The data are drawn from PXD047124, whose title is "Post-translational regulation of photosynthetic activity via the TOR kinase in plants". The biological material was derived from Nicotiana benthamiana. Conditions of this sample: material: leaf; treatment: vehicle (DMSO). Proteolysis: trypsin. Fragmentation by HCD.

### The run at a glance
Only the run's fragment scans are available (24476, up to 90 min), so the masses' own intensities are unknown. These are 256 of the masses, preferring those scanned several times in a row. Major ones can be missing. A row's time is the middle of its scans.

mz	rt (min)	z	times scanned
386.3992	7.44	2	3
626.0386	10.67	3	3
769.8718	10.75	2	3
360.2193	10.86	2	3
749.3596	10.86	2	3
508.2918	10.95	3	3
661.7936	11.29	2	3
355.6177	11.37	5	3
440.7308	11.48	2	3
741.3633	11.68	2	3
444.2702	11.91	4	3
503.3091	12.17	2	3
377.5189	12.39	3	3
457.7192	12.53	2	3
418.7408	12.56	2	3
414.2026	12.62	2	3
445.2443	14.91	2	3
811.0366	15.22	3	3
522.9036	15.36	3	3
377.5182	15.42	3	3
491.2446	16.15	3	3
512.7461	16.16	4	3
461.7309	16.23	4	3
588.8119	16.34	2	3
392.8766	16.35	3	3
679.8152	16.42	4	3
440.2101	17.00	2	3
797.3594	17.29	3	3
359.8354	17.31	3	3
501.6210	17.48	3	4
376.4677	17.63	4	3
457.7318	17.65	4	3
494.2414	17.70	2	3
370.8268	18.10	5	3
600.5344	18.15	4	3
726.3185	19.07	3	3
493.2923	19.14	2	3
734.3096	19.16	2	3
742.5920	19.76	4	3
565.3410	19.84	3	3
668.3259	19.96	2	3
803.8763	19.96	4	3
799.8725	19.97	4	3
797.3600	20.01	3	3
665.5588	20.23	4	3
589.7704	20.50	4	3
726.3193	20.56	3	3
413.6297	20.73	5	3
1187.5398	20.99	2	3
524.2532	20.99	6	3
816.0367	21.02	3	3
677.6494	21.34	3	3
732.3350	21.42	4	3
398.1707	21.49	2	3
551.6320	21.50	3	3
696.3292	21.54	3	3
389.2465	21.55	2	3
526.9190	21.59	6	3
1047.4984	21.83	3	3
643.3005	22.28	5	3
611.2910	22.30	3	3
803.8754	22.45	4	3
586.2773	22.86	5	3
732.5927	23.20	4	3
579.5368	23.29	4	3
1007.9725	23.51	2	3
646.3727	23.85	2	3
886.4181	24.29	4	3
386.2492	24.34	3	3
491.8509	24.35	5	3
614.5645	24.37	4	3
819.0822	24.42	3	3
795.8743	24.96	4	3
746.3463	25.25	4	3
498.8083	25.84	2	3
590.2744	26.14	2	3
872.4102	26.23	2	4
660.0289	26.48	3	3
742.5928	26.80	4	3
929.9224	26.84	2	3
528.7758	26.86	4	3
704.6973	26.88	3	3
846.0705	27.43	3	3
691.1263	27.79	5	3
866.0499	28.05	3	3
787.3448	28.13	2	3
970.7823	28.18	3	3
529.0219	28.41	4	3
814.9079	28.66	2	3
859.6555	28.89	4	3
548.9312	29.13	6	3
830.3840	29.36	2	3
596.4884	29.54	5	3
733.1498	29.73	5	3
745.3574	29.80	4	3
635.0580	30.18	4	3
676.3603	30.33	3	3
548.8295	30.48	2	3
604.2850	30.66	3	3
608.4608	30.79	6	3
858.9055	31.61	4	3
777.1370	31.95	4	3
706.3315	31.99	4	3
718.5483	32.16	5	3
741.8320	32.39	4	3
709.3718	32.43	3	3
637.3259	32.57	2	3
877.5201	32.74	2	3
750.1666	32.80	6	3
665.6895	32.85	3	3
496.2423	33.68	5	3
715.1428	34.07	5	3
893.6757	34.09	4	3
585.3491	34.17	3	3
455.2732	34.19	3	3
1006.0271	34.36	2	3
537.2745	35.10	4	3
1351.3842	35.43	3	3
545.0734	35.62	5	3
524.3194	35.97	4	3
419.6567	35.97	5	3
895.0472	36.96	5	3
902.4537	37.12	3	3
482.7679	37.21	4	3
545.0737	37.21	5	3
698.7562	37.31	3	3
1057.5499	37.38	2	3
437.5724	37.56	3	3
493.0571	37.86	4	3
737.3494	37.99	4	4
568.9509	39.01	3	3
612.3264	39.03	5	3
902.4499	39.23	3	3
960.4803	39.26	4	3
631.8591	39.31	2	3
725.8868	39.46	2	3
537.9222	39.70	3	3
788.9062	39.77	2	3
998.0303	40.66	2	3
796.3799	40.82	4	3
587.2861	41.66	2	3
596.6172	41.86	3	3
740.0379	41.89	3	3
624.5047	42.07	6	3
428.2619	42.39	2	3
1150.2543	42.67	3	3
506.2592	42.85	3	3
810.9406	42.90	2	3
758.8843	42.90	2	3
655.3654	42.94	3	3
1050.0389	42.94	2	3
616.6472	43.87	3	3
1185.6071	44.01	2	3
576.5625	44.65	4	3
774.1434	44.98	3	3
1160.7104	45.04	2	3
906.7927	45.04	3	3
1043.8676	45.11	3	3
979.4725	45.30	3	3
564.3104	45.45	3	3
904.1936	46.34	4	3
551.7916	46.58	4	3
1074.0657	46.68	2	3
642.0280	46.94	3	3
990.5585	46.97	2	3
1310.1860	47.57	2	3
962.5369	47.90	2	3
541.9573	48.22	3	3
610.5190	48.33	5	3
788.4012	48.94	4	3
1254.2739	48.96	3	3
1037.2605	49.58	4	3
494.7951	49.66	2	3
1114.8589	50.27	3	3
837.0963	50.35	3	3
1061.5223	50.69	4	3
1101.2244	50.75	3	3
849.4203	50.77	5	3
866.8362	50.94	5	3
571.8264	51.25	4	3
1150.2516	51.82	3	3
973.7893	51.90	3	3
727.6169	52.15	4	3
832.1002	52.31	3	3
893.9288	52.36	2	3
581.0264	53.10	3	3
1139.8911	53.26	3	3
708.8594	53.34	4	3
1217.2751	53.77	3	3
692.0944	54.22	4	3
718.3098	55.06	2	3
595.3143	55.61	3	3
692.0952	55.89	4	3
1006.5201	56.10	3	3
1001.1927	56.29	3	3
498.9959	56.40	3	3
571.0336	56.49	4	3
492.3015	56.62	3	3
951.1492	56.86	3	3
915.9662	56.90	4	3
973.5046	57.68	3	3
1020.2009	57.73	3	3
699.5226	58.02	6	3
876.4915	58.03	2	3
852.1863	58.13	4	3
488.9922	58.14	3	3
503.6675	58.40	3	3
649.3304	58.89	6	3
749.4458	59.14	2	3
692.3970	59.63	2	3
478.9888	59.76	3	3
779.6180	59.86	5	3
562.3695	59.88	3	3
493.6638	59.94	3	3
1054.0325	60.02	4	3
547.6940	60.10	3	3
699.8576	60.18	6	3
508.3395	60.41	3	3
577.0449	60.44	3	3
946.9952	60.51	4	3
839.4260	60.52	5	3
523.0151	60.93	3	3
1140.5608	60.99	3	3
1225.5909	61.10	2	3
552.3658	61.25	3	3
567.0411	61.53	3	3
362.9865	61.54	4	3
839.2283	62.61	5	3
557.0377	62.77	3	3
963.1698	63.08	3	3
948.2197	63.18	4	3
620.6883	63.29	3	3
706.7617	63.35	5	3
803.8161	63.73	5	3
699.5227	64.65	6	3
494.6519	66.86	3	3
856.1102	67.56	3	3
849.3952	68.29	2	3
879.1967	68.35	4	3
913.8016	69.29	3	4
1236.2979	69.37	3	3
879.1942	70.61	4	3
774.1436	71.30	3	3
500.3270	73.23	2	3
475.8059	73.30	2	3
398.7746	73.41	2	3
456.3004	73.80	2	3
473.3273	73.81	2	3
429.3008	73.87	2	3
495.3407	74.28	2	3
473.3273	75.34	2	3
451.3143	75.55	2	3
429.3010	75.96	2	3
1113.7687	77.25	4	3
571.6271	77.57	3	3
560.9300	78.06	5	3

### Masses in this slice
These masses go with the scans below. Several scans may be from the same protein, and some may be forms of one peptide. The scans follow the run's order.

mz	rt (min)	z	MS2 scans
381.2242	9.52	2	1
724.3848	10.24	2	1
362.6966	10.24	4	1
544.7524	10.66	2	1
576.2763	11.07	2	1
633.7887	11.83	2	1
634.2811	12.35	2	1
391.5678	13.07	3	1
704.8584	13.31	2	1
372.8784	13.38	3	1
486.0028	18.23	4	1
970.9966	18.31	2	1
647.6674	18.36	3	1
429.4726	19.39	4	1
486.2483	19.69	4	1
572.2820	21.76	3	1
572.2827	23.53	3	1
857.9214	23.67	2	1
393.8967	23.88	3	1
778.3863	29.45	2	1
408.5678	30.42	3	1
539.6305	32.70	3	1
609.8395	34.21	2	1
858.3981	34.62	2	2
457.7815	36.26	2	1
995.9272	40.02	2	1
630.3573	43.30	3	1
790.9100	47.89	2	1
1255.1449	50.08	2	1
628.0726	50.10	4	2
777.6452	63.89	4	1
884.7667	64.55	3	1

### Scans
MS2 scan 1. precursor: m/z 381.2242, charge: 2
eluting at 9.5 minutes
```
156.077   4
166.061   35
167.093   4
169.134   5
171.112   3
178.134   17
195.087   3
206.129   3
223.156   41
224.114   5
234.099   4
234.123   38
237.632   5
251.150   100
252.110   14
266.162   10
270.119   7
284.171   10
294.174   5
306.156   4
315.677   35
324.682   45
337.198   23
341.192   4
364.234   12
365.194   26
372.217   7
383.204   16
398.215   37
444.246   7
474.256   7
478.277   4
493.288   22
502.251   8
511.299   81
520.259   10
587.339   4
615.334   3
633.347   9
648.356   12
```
ID: LHIGGHK
Estimated confidence: almost certain
Assigned peaks: 284.171 = y2+, 341.192 = y3+, 398.215 = y4+, 511.299 = y5+, 648.356 = y6+, 324.682 = y6++, 251.150 = b2+, 364.234 = b3+, 478.277 = b5+, 615.334 = b6+, 266.162 = y2-H2O+, 223.156 = a2+, 587.339 = a6+, 372.217 = parent-H2O++, 167.093 = internal-GH-CO, 171.112 = internal-IG, 195.087 = internal-GH, 252.110 = internal-GGH, 365.194 = internal-HIGG

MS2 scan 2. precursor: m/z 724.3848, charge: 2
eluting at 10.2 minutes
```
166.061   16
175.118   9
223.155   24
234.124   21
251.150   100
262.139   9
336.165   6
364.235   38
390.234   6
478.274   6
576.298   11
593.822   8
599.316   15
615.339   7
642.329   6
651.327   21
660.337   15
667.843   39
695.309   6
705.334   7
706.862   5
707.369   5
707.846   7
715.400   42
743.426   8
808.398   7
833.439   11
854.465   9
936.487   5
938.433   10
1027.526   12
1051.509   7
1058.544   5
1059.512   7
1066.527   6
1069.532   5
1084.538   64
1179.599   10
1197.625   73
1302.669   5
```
Relative to scan 1, the neutral mass is about 686.32 Da heavier. Recurring here: that scan's b2+, b3+, b5+ and b6+. Moved by the same mass, divided by the ion's charge: scan 1's y3+ to 1027.526 (y9+ here), y4+ to 1084.538 (y10+ here), y5+ to 1197.625 (y11+ here), y6++ to 667.843 (y12++ here).
ID: LHIGGHKEGEKDK
Estimated confidence: almost certain
Assigned peaks: 262.139 = y2+, 390.234 = y3+, 576.298 = y5+, 705.334 = y6+, 833.439 = y7+, 1027.526 = y9+, 1084.538 = y10+, 1197.625 = y11+, 599.316 = y11++, 667.843 = y12++, 251.150 = b2+, 364.235 = b3+, 478.274 = b5+, 615.339 = b6+, 743.426 = b7+, 1058.544 = b10+, 593.822 = b11++, 651.327 = b12++, 1066.527 = y10-H2O+, 1179.599 = y11-H2O+, 854.465 = b8-H2O+, 642.329 = b12-H2O++, 223.155 = a2+

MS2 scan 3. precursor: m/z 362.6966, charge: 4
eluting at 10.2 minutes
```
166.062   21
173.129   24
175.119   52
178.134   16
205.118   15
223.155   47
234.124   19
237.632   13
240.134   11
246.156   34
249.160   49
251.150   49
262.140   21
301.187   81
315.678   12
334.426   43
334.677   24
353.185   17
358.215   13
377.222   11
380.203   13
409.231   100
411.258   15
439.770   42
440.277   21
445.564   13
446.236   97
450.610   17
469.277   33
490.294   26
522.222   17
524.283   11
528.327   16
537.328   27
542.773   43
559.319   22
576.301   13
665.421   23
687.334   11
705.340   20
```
Same neutral mass as scan 2, in a different charge state and at about the same time. Recurring here: scan 2's b2+, y2+, y5+ and y6+.
ID: LHIGGHKEGEKDK
Estimated confidence: almost certain
Assigned peaks: 262.140 = y2+, 576.301 = y5+, 705.340 = y6+, 542.773 = y10++, 445.564 = y12+++, 334.426 = y12++++, 251.150 = b2+, 687.334 = y6-H2O+, 223.155 = a2+, 334.677 = y12++++ isotope

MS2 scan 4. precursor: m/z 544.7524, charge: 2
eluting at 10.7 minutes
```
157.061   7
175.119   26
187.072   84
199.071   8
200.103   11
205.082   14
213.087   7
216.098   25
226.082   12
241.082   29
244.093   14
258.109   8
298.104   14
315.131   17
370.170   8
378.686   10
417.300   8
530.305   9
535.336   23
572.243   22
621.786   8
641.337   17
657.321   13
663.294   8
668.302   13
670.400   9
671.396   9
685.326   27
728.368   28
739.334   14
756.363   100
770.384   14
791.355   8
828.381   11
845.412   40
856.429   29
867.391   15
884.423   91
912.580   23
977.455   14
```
ID: NEGRDLAQEG
Estimated confidence: almost certain
Assigned peaks: 205.082 = y2+, 845.412 = y8+, 244.093 = b2+, 572.243 = b5+, 685.326 = b6+, 756.363 = b7+, 378.686 = b7++, 884.423 = b8+, 187.072 = y2-H2O+, 315.131 = y3-H2O+, 770.384 = y7-H2O+, 828.381 = y8-NH3+, 226.082 = b2-H2O+, 668.302 = b6-NH3+, 739.334 = b7-NH3+, 370.170 = b7-NH3++, 867.391 = b8-NH3+, 216.098 = a2+, 728.368 = a7+, 856.429 = a8+, 200.103 = internal-AQ, 258.109 = internal-QE

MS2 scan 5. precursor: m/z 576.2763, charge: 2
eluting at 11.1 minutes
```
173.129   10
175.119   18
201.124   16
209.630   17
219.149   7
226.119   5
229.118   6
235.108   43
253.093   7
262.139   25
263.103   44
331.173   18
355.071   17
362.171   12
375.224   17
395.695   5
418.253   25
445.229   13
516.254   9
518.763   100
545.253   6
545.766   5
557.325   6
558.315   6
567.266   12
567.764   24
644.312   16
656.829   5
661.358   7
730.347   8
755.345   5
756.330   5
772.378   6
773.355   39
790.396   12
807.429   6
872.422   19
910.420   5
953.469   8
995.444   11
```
ID: DFVEQDRSR
Estimated confidence: almost certain
Assigned peaks: 175.119 = y1+, 418.253 = y3+, 331.173 = y5++, 395.695 = y6++, 445.229 = y7++, 518.763 = y8++, 263.103 = b2+, 362.171 = b3+, 516.254 = y4-NH3+, 644.312 = y5-NH3+, 772.378 = y6-H2O+, 773.355 = y6-NH3+, 872.422 = y7-NH3+, 235.108 = a2+, 567.266 = parent-H2O++, 567.764 = parent-NH3++, 201.124 = internal-VE-CO, 229.118 = internal-VE

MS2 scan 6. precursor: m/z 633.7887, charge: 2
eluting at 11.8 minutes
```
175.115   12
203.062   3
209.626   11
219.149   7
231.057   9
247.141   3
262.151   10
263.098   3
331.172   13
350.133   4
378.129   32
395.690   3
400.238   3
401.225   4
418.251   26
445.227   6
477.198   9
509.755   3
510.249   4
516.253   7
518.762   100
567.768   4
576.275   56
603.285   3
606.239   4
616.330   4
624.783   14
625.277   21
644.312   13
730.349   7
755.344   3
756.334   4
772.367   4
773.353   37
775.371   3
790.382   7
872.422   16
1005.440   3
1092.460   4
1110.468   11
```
Against scan 5, this peptide measures about 115.02 Da heavier. The peaks in common include that scan's y3+, y5++, y6++, y7++ and y8++. Shifted by that mass: that scan's b2+ to 378.129 (b3+ here), b3+ to 477.198 (b4+ here).
ID: DDFVEQDRSR
Estimated confidence: almost certain
Assigned peaks: 262.151 = y2+, 418.251 = y3+, 331.172 = y5++, 790.382 = y6+, 395.690 = y6++, 445.227 = y7++, 518.762 = y8++, 576.275 = y9++, 378.129 = b3+, 477.198 = b4+, 606.239 = b5+, 1092.460 = b9+, 400.238 = y3-H2O+, 401.225 = y3-NH3+, 516.253 = y4-NH3+, 644.312 = y5-NH3+, 772.367 = y6-H2O+, 773.353 = y6-NH3+, 872.422 = y7-NH3+, 509.755 = y8-H2O++, 510.249 = y8-NH3++, 567.768 = y9-NH3++, 350.133 = a3+, 624.783 = parent-H2O++, 625.277 = parent-NH3++

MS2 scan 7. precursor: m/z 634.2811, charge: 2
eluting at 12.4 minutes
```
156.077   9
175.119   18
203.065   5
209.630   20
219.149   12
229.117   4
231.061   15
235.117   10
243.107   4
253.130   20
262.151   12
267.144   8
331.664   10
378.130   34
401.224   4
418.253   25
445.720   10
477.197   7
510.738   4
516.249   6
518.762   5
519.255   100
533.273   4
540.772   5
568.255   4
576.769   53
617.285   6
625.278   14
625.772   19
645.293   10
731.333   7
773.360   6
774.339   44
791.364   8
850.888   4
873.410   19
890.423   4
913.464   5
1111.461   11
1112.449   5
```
Against scan 6, this peptide measures about 0.98 Da heavier. Shared peaks include scan 6's b3+, b4+, y2+ and y3+. Shifted by that mass, divided by the ion's charge: scan 6's y5++ to 331.664, y6+ to 791.364, y7++ to 445.720, y8++ to 519.255, y9++ to 576.769.
ID: DDFVEQ(+0.98)DRSR
Estimated confidence: almost certain
Assigned peaks: 175.119 = y1+, 262.151 = y2+, 418.253 = y3+, 533.273 = y4+, 331.664 = y5++, 791.364 = y6+, 890.423 = y7+, 445.720 = y7++, 519.255 = y8++, 576.769 = y9++, 231.061 = b2+, 378.130 = b3+, 477.197 = b4+, 401.224 = y3-NH3+, 516.249 = y4-NH3+, 645.293 = y5-NH3+, 773.360 = y6-H2O+, 774.339 = y6-NH3+, 873.410 = y7-NH3+, 510.738 = y8-NH3++, 568.255 = y9-NH3++, 203.065 = a2+, 625.278 = parent-H2O++, 625.772 = parent-NH3++, 229.117 = internal-VE

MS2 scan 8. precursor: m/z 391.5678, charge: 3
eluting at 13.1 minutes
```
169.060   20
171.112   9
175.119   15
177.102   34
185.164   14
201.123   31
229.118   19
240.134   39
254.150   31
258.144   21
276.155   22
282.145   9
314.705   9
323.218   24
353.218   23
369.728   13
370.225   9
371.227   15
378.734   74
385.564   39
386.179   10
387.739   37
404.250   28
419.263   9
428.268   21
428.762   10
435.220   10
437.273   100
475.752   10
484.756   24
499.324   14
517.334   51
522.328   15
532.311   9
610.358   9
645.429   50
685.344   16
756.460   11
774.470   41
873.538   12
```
ID: EGIVEKIKEK
Estimated confidence: almost certain
Assigned peaks: 276.155 = y2+, 404.250 = y3+, 517.334 = y4+, 645.429 = y5+, 323.218 = y5++, 774.470 = y6+, 387.739 = y6++, 873.538 = y7+, 437.273 = y7++, 522.328 = y9++, 258.144 = y2-H2O+, 499.324 = y4-H2O+, 314.705 = y5-NH3++, 756.460 = y6-H2O+, 378.734 = y6-H2O++, 428.268 = y7-H2O++, 428.762 = y7-NH3++, 169.060 = b2-H2O+, 282.145 = b3-H2O+, 385.564 = parent-H2O+++, 171.112 = internal-GI, 201.123 = internal-VE-CO, 229.118 = internal-VE, 353.218 = internal-EKI-H2O, 371.227 = internal-EKI

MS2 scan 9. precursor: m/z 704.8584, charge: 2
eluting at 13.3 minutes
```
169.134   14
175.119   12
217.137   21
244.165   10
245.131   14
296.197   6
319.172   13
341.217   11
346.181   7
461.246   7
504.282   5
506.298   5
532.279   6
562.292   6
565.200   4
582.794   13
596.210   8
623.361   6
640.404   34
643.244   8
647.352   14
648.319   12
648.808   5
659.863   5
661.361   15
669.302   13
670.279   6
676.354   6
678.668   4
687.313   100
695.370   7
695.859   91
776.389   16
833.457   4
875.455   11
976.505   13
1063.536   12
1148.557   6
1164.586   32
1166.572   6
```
ID: IMTSTVDVKDGSR
Estimated confidence: almost certain
Assigned peaks: 175.119 = y1+, 319.172 = y3+, 562.292 = y5+, 661.361 = y6+, 776.389 = y7+, 875.455 = y8+, 976.505 = y9+, 1063.536 = y10+, 532.279 = y10++, 1164.586 = y11+, 582.794 = y11++, 648.319 = y12++, 245.131 = b2+, 346.181 = b3+, 217.137 = a2+, 695.859 = parent-H2O++

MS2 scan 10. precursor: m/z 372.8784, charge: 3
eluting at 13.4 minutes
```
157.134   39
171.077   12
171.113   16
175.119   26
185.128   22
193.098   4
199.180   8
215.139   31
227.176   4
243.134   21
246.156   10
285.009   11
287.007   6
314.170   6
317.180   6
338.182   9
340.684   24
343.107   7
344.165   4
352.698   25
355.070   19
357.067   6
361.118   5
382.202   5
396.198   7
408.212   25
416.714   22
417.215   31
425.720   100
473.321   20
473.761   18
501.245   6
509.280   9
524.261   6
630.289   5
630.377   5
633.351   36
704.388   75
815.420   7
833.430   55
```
ID: VALEAC(+57.02)VKAR
Estimated confidence: almost certain
Assigned peaks: 175.119 = y1+, 246.156 = y2+, 473.321 = y4+, 633.351 = y5+, 317.180 = y5++, 704.388 = y6+, 352.698 = y6++, 833.430 = y7+, 417.215 = y7++, 473.761 = y8++, 509.280 = y9++, 171.113 = b2+, 815.420 = y7-H2O+, 408.212 = y7-H2O++, 157.134 = internal-AL-CO, 185.128 = internal-AL, 215.139 = internal-LE-CO, 243.134 = internal-LE, 314.170 = internal-ALE, 343.107 = internal-EAC(+57.02)-H2O, 361.118 = internal-EAC(+57.02)

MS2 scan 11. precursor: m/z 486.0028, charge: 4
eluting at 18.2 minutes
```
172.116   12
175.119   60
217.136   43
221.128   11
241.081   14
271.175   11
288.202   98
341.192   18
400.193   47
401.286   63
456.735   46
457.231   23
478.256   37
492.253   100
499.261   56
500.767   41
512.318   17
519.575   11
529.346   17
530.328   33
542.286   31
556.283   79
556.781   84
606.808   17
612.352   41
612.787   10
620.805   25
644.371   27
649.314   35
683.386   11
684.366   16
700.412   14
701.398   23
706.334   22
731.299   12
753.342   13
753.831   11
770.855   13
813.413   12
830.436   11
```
ID: ARNEGRDLAQEGNEIIR
Estimated confidence: almost certain
Assigned peaks: 175.119 = y1+, 288.202 = y2+, 401.286 = y3+, 530.328 = y4+, 644.371 = y5+, 701.398 = y6+, 830.436 = y7+, 400.193 = b7++, 456.735 = b8++, 492.253 = b9++, 556.283 = b10++, 620.805 = b11++, 649.314 = b12++, 706.334 = b13++, 770.855 = b14++, 271.175 = y2-NH3+, 512.318 = y4-H2O+, 683.386 = y6-H2O+, 813.413 = y7-NH3+, 556.781 = b10++ isotope

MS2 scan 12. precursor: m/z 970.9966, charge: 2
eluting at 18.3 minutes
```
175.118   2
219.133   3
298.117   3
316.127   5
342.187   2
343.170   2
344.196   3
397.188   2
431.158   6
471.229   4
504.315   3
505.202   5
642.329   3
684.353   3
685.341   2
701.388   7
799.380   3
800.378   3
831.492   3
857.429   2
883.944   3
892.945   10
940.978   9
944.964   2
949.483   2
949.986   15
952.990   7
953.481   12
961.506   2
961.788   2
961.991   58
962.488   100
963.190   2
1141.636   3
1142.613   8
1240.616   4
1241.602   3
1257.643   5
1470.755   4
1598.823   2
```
ID: ARNEGRDLAQEGNEIIR
Estimated confidence: highly likely
Assigned peaks: 175.118 = y1+, 701.388 = y6+, 1142.613 = y10+, 1257.643 = y11+, 1470.755 = y13+, 857.429 = y15++, 342.187 = b3+, 471.229 = b4+, 684.353 = b6+, 799.380 = b7+, 883.944 = b16++, 961.991 = parent-H2O++, 962.488 = parent-NH3++, 343.170 = internal-EGR

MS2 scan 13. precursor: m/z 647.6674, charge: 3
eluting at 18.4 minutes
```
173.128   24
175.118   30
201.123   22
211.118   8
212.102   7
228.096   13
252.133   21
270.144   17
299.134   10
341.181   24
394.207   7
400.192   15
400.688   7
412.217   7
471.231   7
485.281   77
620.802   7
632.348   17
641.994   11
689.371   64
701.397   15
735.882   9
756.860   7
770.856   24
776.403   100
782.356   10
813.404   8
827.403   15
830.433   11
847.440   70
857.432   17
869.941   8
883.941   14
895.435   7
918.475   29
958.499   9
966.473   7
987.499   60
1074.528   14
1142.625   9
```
Same neutral mass as scan 11, at another charge and at about the same time. Recurring here: that scan's b7++, b11++, b14++, y1+, y6+ and y7+.
ID: ARNEGRDLAQEGNEIIR
Estimated confidence: almost certain
Assigned peaks: 175.118 = y1+, 701.397 = y6+, 830.433 = y7+, 958.499 = y8+, 1142.625 = y10+, 735.882 = y13++, 857.432 = y15++, 471.231 = b4+, 400.192 = b7++, 620.802 = b11++, 770.856 = b14++, 827.403 = b15++, 883.941 = b16++, 813.404 = y7-NH3+, 211.118 = b2-NH3+, 782.356 = b7-NH3+, 895.435 = b8-NH3+, 966.473 = b9-NH3+, 641.994 = parent-NH3+++

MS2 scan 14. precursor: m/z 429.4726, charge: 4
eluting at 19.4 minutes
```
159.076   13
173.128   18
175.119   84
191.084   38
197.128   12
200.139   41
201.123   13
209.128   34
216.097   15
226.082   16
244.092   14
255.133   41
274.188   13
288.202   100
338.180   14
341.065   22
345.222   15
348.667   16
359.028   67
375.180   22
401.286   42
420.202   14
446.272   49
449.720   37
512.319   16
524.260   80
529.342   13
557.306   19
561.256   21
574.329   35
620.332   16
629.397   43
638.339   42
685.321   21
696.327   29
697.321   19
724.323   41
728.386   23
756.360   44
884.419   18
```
ID: NEGRDLAQEGNEIIR picked at isotope +1
Estimated confidence: highly likely
Assigned peaks: 175.119 = y1+, 288.202 = y2+, 401.286 = y3+, 244.092 = b2+, 685.321 = b6+, 756.360 = b7+, 884.419 = b8+, 512.319 = y4-H2O+, 226.082 = b2-H2O+, 216.097 = a2+

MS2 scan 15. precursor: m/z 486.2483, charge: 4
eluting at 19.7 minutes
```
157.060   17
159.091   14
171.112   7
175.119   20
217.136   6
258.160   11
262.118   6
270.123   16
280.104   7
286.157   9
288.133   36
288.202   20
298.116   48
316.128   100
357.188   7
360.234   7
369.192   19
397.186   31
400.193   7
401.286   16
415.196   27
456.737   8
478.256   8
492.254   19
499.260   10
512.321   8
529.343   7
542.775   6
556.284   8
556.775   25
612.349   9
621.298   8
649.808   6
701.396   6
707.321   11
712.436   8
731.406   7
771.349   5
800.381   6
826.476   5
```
Against scan 11, the neutral mass is about 0.98 Da heavier. Shared peaks include that scan's b7++, b8++, b9++, y1+, y2+, y3+ and y6+. Moved by the same mass, divided by the ion's charge: scan 11's b10++ to 556.775, b11++ to 621.298, b12++ to 649.808, b14++ to 771.349.
ID: ARNEGRDLAQ(+0.98)EGNEIIR
Estimated confidence: almost certain
Assigned peaks: 175.119 = y1+, 288.202 = y2+, 401.286 = y3+, 701.396 = y6+, 400.193 = b7++, 456.737 = b8++, 492.254 = b9++, 556.775 = b10++, 621.298 = b11++, 649.808 = b12++, 771.349 = b14++, 512.321 = y4-H2O+

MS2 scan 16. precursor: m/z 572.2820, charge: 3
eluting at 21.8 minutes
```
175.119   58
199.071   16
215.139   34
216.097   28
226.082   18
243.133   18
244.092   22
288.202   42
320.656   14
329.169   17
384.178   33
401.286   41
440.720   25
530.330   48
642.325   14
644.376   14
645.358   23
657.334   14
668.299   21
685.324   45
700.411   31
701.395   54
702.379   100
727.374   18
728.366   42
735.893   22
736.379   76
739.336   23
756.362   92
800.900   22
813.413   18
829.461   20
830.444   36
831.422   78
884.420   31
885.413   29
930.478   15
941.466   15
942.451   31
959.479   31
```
Compared with scan 15, this peptide measures about 227.14 Da lighter. Shared peaks include scan 15's y1+, y2+ and y3+.
ID: NEGRDLAQEGN(+0.98)EIIR
Estimated confidence: highly likely
Assigned peaks: 175.119 = y1+, 288.202 = y2+, 401.286 = y3+, 530.330 = y4+, 645.358 = y5+, 702.379 = y6+, 831.422 = y7+, 959.479 = y8+, 736.379 = y13++, 800.900 = y14++, 244.092 = b2+, 685.324 = b6+, 756.362 = b7+, 884.420 = b8+, 813.413 = y7-H2O+, 941.466 = y8-H2O+, 942.451 = y8-NH3+, 727.374 = y13-H2O++, 226.082 = b2-H2O+, 668.299 = b6-NH3+, 739.336 = b7-NH3+, 216.097 = a2+, 657.334 = a6+, 728.366 = a7+, 215.139 = internal-EI-CO, 243.133 = internal-EI

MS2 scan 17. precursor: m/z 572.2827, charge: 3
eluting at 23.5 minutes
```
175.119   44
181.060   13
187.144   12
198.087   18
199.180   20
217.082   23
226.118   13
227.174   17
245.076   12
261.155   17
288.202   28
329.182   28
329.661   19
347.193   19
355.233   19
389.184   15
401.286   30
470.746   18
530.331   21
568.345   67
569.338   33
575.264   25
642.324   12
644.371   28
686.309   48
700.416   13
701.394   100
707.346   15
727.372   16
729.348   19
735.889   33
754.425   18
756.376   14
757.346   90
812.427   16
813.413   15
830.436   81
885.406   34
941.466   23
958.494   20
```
The same precursor as scan 16, but 2 min later. A modification may sit on another residue here, which would move the fragments between the two sites. The peaks in common include that scan's y1+, y2+, y3+ and y4+.
ID: N(+0.98)EGRDLAQEGNEIIR
Estimated confidence: highly likely
Assigned peaks: 175.119 = y1+, 288.202 = y2+, 401.286 = y3+, 530.331 = y4+, 644.371 = y5+, 701.394 = y6+, 830.436 = y7+, 958.494 = y8+, 735.889 = y13++, 245.076 = b2+, 686.309 = b6+, 757.346 = b7+, 885.406 = b8+, 812.427 = y7-H2O+, 813.413 = y7-NH3+, 941.466 = y8-NH3+, 470.746 = y8-H2O++, 727.372 = y13-NH3++, 217.082 = a2+, 729.348 = a7+, 199.180 = internal-II-CO, 227.174 = internal-II

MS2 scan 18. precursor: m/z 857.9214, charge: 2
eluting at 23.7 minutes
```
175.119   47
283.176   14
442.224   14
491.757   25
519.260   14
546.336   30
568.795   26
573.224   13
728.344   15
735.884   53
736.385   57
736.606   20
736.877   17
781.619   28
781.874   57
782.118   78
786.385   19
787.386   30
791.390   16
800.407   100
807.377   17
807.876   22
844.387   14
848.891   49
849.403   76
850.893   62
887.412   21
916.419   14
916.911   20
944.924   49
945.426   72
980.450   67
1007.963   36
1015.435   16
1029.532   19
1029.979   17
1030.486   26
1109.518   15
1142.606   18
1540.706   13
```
Relative to scan 12, this peptide measures about 226.15 Da lighter. The peaks in common include scan 12's y1+ and y10+. Moved by the same mass: that scan's b7+ to 573.224 (b5+ here).
ID: N(+0.98)EGRDLAQEGNEIIR
Estimated confidence: more likely than not
Assigned peaks: 175.119 = y1+, 1029.532 = y9+, 1142.606 = y10+, 735.884 = y13++, 800.407 = y14++, 573.224 = b5+, 1540.706 = b14+, 849.403 = parent-NH3++, 736.385 = y13++ isotope

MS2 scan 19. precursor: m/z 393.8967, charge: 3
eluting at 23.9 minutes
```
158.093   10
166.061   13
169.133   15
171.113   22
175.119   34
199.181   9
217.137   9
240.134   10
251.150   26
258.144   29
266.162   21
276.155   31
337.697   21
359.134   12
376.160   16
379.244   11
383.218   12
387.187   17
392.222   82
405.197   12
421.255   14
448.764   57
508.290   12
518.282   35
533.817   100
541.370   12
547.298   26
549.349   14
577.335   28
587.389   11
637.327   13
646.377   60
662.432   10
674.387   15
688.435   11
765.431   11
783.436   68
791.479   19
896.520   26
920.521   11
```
ID: (+42.01)-AGIIHKIEEK
Estimated confidence: almost certain
Assigned peaks: 276.155 = y2+, 405.197 = y3+, 518.282 = y4+, 646.377 = y5+, 783.436 = y6+, 392.222 = y6++, 896.520 = y7+, 448.764 = y7++, 533.817 = y9++, 258.144 = y2-H2O+, 387.187 = y3-H2O+, 765.431 = y6-H2O+, 383.218 = y6-H2O++, 171.113 = internal-GI, 251.150 = internal-IH, 266.162 = internal-HK, 379.244 = internal-IHK, 421.255 = internal-GIIH, 508.290 = internal-HKIE

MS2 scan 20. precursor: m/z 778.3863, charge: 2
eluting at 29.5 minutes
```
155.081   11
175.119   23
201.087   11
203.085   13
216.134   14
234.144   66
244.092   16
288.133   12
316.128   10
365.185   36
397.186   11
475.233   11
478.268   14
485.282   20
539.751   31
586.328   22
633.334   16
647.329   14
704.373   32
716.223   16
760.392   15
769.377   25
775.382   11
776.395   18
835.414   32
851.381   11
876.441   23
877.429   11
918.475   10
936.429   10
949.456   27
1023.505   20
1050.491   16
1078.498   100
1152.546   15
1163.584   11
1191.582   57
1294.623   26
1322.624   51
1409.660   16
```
ID: RIYEAAMNELMSK
Estimated confidence: almost certain
Assigned peaks: 234.144 = y2+, 365.185 = y3+, 478.268 = y4+, 633.334 = b5+, 704.373 = b6+, 835.414 = b7+, 949.456 = b8+, 475.233 = b8++, 1078.498 = b9+, 539.751 = b9++, 1191.582 = b10+, 1322.624 = b11+, 1409.660 = b12+, 216.134 = y2-H2O+, 1163.584 = a10+, 1294.623 = a11+, 769.377 = parent-H2O++, 201.087 = internal-EA, 203.085 = internal-AM, 244.092 = internal-NE

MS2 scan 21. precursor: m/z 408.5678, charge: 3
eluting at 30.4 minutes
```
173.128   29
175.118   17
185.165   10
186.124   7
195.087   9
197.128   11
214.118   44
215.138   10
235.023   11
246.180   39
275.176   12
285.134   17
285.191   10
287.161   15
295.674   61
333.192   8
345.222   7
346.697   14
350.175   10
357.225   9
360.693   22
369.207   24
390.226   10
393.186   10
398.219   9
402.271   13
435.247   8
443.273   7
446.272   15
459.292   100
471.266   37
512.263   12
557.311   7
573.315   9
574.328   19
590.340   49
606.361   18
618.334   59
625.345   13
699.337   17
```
ID: SLRNFFGGVVK
Estimated confidence: almost certain
Assigned peaks: 246.180 = y2+, 173.128 = y3++, 402.271 = y4+, 459.292 = y5+, 606.361 = y6+, 357.225 = b3+, 471.266 = b4+, 618.334 = b5+, 443.273 = a4+, 590.340 = a5+, 214.118 = internal-GGV

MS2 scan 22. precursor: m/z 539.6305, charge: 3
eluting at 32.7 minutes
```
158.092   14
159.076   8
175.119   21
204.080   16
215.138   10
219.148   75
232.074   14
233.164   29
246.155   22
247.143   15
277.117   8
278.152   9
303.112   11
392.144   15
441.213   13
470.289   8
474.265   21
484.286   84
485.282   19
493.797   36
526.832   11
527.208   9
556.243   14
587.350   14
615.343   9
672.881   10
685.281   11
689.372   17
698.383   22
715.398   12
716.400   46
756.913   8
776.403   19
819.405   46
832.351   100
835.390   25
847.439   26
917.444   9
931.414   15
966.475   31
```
ID: NASLRYPDILEAVR
Estimated confidence: highly likely
Assigned peaks: 175.119 = y1+, 474.265 = y4+, 587.350 = y5+, 672.881 = y11++, 716.400 = y12++, 917.444 = b8+, 158.092 = a2+

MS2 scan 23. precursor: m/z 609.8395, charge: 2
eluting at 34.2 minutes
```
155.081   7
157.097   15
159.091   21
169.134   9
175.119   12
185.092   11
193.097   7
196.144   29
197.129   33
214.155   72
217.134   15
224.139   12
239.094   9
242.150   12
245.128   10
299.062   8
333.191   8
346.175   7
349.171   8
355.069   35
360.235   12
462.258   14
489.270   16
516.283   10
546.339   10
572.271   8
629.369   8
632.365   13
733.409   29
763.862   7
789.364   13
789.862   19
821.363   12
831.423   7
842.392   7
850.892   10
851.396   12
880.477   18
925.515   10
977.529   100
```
ID: QIPFTGILSN(+0.98)K
Estimated confidence: highly likely
Assigned peaks: 349.171 = y3+, 462.258 = y4+, 632.365 = y6+, 733.409 = y7+, 880.477 = y8+, 977.529 = y9+, 489.270 = y9++, 242.150 = b2+, 224.139 = b2-H2O+, 214.155 = a2+, 217.134 = internal-PF-CO, 245.128 = internal-PF, 346.175 = internal-PFT, 516.283 = internal-PFTGI, 629.369 = internal-PFTGIL

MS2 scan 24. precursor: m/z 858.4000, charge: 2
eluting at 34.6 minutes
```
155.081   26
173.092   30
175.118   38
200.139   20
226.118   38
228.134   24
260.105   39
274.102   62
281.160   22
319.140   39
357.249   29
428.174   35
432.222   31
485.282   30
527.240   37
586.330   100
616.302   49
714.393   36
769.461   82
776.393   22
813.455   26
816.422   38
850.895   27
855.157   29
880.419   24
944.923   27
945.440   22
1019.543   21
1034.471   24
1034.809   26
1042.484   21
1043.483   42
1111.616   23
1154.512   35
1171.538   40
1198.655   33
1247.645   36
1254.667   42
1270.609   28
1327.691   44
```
ID: TGDATVQYDAYVLHY
Estimated confidence: almost certain
Assigned peaks: 319.140 = y2+, 432.222 = y3+, 880.419 = y7+, 1043.483 = y8+, 1171.538 = y9+, 1270.609 = y10+, 274.102 = b3+, 1154.512 = y9-NH3+, 428.174 = b5-H2O+, 527.240 = b6-H2O+
Looks chimeric with: GPAMINNSYPPAFPLK (2+, m/z 858.94): 155.081 = b2+, 226.118 = b3+, 357.249 = y3+, 769.461 = y7+, 1247.645 = y11+

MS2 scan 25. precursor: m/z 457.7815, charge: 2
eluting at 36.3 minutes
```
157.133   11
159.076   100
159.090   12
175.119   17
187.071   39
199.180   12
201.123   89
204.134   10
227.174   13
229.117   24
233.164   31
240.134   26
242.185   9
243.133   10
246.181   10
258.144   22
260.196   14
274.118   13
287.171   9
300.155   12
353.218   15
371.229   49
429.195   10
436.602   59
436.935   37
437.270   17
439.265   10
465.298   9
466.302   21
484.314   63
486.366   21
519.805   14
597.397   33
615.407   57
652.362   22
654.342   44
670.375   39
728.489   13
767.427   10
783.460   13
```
ID: DAIEKLLI
Estimated confidence: almost certain
Assigned peaks: 486.366 = y4+, 615.407 = y5+, 728.489 = y6+, 187.071 = b2+, 300.155 = b3+, 429.195 = b4+, 670.375 = b6+, 783.460 = b7+, 227.174 = y2-H2O+, 597.397 = y5-H2O+, 652.362 = b6-H2O+, 159.076 = a2+, 353.218 = internal-IEK-H2O, 371.229 = internal-IEK, 484.314 = internal-IEKL

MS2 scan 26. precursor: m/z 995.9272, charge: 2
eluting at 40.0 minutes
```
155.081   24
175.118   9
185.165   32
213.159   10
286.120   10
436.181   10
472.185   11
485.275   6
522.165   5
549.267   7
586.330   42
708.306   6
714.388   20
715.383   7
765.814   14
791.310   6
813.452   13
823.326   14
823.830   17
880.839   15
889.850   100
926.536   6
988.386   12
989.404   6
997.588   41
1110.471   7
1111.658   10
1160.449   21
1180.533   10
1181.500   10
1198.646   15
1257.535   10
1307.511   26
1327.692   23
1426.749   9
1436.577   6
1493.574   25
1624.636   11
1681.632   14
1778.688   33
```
ID: VIPGMGEFGDRYFGTDDD
Estimated confidence: almost certain
Assigned peaks: 522.165 = y5+, 988.386 = y8+, 1160.449 = y10+, 1307.511 = y11+, 1493.574 = y13+, 1624.636 = y14+, 1681.632 = y15+, 1778.688 = y16+, 889.850 = y16++, 213.159 = b2+, 880.839 = y16-H2O++, 185.165 = a2+, 155.081 = internal-PG, 286.120 = internal-PGM, 472.185 = internal-PGMGE

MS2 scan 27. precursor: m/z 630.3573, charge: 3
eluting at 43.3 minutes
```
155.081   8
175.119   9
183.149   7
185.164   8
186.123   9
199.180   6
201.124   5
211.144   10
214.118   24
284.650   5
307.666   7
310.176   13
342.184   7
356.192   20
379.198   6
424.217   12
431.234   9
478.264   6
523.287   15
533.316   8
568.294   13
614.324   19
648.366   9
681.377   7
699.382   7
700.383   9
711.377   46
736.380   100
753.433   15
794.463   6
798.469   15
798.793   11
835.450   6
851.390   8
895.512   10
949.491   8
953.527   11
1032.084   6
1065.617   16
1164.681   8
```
ID: AGGPTPLMVGLTLIHGAGAR
Estimated confidence: highly likely
Assigned peaks: 175.119 = y1+, 431.234 = y5+, 568.294 = y6+, 284.650 = y6++, 681.377 = y7+, 794.463 = y8+, 895.512 = y9+, 1065.617 = y11+, 533.316 = y11++, 1164.681 = y12+, 648.366 = y13++, 753.433 = y15++, 342.184 = internal-PLM

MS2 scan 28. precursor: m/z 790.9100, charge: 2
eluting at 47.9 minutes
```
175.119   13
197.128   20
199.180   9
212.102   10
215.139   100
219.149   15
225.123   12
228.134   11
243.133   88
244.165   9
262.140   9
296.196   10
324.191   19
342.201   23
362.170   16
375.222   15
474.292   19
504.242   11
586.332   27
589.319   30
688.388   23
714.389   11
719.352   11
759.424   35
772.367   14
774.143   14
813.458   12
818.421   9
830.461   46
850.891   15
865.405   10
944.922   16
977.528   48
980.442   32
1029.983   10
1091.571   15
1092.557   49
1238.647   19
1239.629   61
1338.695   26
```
ID: EIVFN(+0.98)FAAVDVLDK
Estimated confidence: almost certain
Assigned peaks: 262.140 = y2+, 375.222 = y3+, 474.292 = y4+, 589.319 = y5+, 688.388 = y6+, 759.424 = y7+, 830.461 = y8+, 977.528 = y9+, 1092.557 = y10+, 1239.629 = y11+, 1338.695 = y12+, 243.133 = b2+, 342.201 = b3+, 225.123 = b2-H2O+, 324.191 = b3-H2O+, 215.139 = a2+, 362.170 = internal-VFN(+0.98)

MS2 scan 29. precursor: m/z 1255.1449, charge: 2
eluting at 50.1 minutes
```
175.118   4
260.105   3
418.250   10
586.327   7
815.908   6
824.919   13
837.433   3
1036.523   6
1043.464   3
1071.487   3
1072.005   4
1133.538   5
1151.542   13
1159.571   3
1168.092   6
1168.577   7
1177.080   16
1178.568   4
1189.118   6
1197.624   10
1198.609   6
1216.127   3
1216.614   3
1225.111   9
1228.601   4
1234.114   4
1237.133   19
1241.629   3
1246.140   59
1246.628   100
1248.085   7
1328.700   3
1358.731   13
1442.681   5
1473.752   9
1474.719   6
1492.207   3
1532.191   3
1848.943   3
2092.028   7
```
Compared with scan 6, the neutral mass is about 1242.71 Da heavier. The peaks in common include that scan's y3+. Moved by the same mass, divided by the ion's charge: scan 6's b5+ to 1848.943 (b16+ here), y9++ to 1197.624 (y20++ here).
ID: DITLGFVDLLRDDFVEQDRSR
Estimated confidence: highly likely
Assigned peaks: 175.118 = y1+, 418.250 = y3+, 1036.523 = y8+, 1151.542 = y9+, 824.919 = y13++, 1197.624 = y20++, 1358.731 = b12+, 1473.752 = b13+, 1848.943 = b16+, 2092.028 = b18+, 1168.092 = b20++, 1133.538 = y9-H2O+, 815.908 = y13-H2O++, 1189.118 = y20-NH3++, 1159.571 = b20-NH3++, 1246.140 = parent-H2O++, 1246.628 = parent-NH3++

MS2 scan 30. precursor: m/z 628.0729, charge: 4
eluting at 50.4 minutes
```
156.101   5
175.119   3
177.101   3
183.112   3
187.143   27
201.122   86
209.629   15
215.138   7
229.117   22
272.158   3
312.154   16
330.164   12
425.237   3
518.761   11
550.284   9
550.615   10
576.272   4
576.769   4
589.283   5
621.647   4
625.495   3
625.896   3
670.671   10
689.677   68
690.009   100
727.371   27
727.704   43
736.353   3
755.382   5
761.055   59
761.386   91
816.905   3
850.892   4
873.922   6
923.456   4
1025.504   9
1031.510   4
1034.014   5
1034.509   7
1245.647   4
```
ID: DITLGFVDLLRDDFVEQDRSR
Estimated confidence: almost certain
Assigned peaks: 175.119 = y1+, 209.629 = y3++, 518.761 = y8++, 576.272 = y9++, 550.284 = y13+++, 621.647 = y15+++, 670.671 = y16+++, 1034.014 = y17++, 689.677 = y17+++, 727.371 = y18+++, 761.055 = y19+++, 229.117 = b2+, 330.164 = b3+, 873.922 = y14-NH3++, 923.456 = y15-NH3++, 1025.504 = y17-NH3++, 312.154 = b3-H2O+, 425.237 = b4-H2O+, 201.122 = a2+, 187.143 = internal-IT-CO, 215.138 = internal-IT, 272.158 = internal-TLG, 550.615 = y13+++ isotope, 576.769 = y9++ isotope, 690.009 = y17+++ isotope, 727.704 = y18+++ isotope, 761.386 = y19+++ isotope, 1034.509 = y17++ isotope

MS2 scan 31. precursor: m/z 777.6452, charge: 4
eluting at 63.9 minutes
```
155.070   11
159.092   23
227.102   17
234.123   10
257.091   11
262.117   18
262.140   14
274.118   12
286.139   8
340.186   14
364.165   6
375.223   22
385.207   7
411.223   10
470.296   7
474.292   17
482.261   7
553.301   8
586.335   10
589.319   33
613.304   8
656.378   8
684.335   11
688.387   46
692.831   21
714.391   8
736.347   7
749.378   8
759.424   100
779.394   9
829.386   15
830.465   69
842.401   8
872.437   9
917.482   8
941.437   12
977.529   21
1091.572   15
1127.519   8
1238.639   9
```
Against scan 28, this peptide measures about 1526.75 Da heavier. Recurring here: scan 28's y2+, y3+, y4+, y5+, y6+, y7+, y8+ and y9+.
ID: WSPELAAAC(+57.02)EVWKEIVFNFAAVDVLDK
Estimated confidence: almost certain
Assigned peaks: 262.140 = y2+, 375.223 = y3+, 474.292 = y4+, 589.319 = y5+, 688.387 = y6+, 759.424 = y7+, 830.465 = y8+, 977.529 = y9+, 1091.572 = y10+, 1238.639 = y11+, 274.118 = b2+, 684.335 = b6+, 829.386 = b14++, 227.102 = internal-PE, 234.123 = internal-FN-CO, 262.117 = internal-FN, 286.139 = internal-AVD, 340.186 = internal-PEL, 385.207 = internal-ELAA, 411.223 = internal-PELA, 470.296 = internal-KEIV, 482.261 = internal-PELAA, 553.301 = internal-PELAAA, 159.092 = W immonium

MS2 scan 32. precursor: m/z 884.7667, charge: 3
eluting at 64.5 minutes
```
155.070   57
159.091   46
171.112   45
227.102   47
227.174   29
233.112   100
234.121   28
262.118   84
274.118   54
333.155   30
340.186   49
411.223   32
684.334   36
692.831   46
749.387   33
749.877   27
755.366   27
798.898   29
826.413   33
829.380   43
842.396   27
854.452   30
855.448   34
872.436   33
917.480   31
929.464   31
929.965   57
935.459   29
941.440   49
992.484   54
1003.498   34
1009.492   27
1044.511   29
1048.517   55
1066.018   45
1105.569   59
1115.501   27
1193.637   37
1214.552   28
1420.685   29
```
Relative to scan 31, this peptide measures about 455.27 Da lighter. Shared peaks include scan 31's b2+, b6+ and b14++. Shifted by that mass: that scan's y6+ to 233.112 (y2+ here).
ID: WSPELAAAC(+57.02)EVWKEIVFNFAAVD
Estimated confidence: highly likely
Assigned peaks: 233.112 = y2+, 274.118 = b2+, 684.334 = b6+, 755.366 = b7+, 826.413 = b8+, 1115.501 = b10+, 1214.552 = b11+, 829.380 = b14++, 935.459 = b16++, 1066.018 = b18++, 333.155 = internal-NFA, 340.186 = internal-PEL, 411.223 = internal-PELA, 159.091 = W immonium

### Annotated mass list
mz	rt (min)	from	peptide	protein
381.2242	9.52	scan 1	LHIGGHK	DNA topoisomerase 1 (A0A1U7XX14)
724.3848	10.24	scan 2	LHIGGHKEGEKDK	DNA topoisomerase 1 (A0A1U7XX14)
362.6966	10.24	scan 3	LHIGGHKEGEKDK	DNA topoisomerase 1 (A0A1U7XX14)
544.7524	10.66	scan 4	NEGRDLAQEG	rbcL
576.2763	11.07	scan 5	DFVEQDRSR	rbcL
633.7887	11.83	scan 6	DDFVEQDRSR	rbcL
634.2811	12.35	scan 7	DDFVEQ(+0.98)DRSR	rbcL
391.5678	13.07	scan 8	EGIVEKIKEK	DNA topoisomerase 1 (A0A1U7XX14)
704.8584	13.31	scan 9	IMTSTVDVKDGSR	Uncharacterized protein At2g34160-like isoform X1 (A0A1U7WN78)
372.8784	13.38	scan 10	VALEAC(+57.02)VKAR	rbcL
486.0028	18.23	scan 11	ARNEGRDLAQEGNEIIR	rbcL
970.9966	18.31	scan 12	ARNEGRDLAQEGNEIIR	rbcL
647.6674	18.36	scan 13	ARNEGRDLAQEGNEIIR	rbcL
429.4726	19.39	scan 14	NEGRDLAQEGNEIIR picked at isotope +1	rbcL
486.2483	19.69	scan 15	ARNEGRDLAQ(+0.98)EGNEIIR	rbcL
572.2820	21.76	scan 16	NEGRDLAQEGN(+0.98)EIIR	rbcL
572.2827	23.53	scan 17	N(+0.98)EGRDLAQEGNEIIR	rbcL
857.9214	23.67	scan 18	N(+0.98)EGRDLAQEGNEIIR (uncertain)	rbcL, if the peptide is right
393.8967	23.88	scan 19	(+42.01)-AGIIHKIEEK	DNA topoisomerase 1 (A0A1U7XX14)
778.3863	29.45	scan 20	RIYEAAMNELMSK	Pectin acetylesterase (A0A1U7YLV4)
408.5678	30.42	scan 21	SLRNFFGGVVK	Pectin acetylesterase (A0A1U7YLV4)
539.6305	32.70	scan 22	NASLRYPDILEAVR	UBP1-associated protein 2C-like (A0A1U7Y1K6)
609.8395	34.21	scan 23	QIPFTGILSN(+0.98)K	Pectin acetylesterase (A0A1U7YLV4)
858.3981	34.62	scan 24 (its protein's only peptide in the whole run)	TGDATVQYDAYVLHY	Dirigent protein (A0A1U7XU07) (rests on one peptide)
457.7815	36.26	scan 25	DAIEKLLI	NHP2-like protein 1 isoform X1 (A0A1U7YDV4)
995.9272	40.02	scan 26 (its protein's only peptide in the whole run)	VIPGMGEFGDRYFGTDDD	Uridine kinase (A0A1U7Y697) (rests on one peptide)
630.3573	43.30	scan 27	AGGPTPLMVGLTLIHGAGAR	Pectin acetylesterase (A0A1U7YLV4)
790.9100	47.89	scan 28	EIVFN(+0.98)FAAVDVLDK	rbcL
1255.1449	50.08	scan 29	DITLGFVDLLRDDFVEQDRSR	rbcL
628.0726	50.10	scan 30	DITLGFVDLLRDDFVEQDRSR	rbcL
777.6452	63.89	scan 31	WSPELAAAC(+57.02)EVWKEIVFNFAAVDVLDK	rbcL
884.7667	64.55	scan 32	WSPELAAAC(+57.02)EVWKEIVFNFAAVD	rbcL

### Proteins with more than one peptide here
- Scans 1, 2, 3, 8 and 19: 4 peptides of DNA topoisomerase 1 (LOC104238721, A0A1U7XX14, Nicotiana sylvestris). These scans cover residues 2-24 and 50-59 of its 103 residues.
- Scans 4, 5, 6, 7, 10, 11, 12, 13, 14, 15, 16, 17, 28, 29, 30, 31 and 32: 10 peptides of Ribulose bisphosphate carboxylase large chain (rbcL, Q3C1J4, Nicotiana sylvestris). These scans cover residues 340-360, 422-446 and 451-477 of its 477 residues. Scan 18 may belong here too.
- Scans 20, 21, 23 and 27: 4 peptides of Pectin acetylesterase (LOC104250167, A0A1U7YLV4, Nicotiana sylvestris). These scans cover residues 46-65, 123-133, 173-185 and 242-252 of its 417 residues.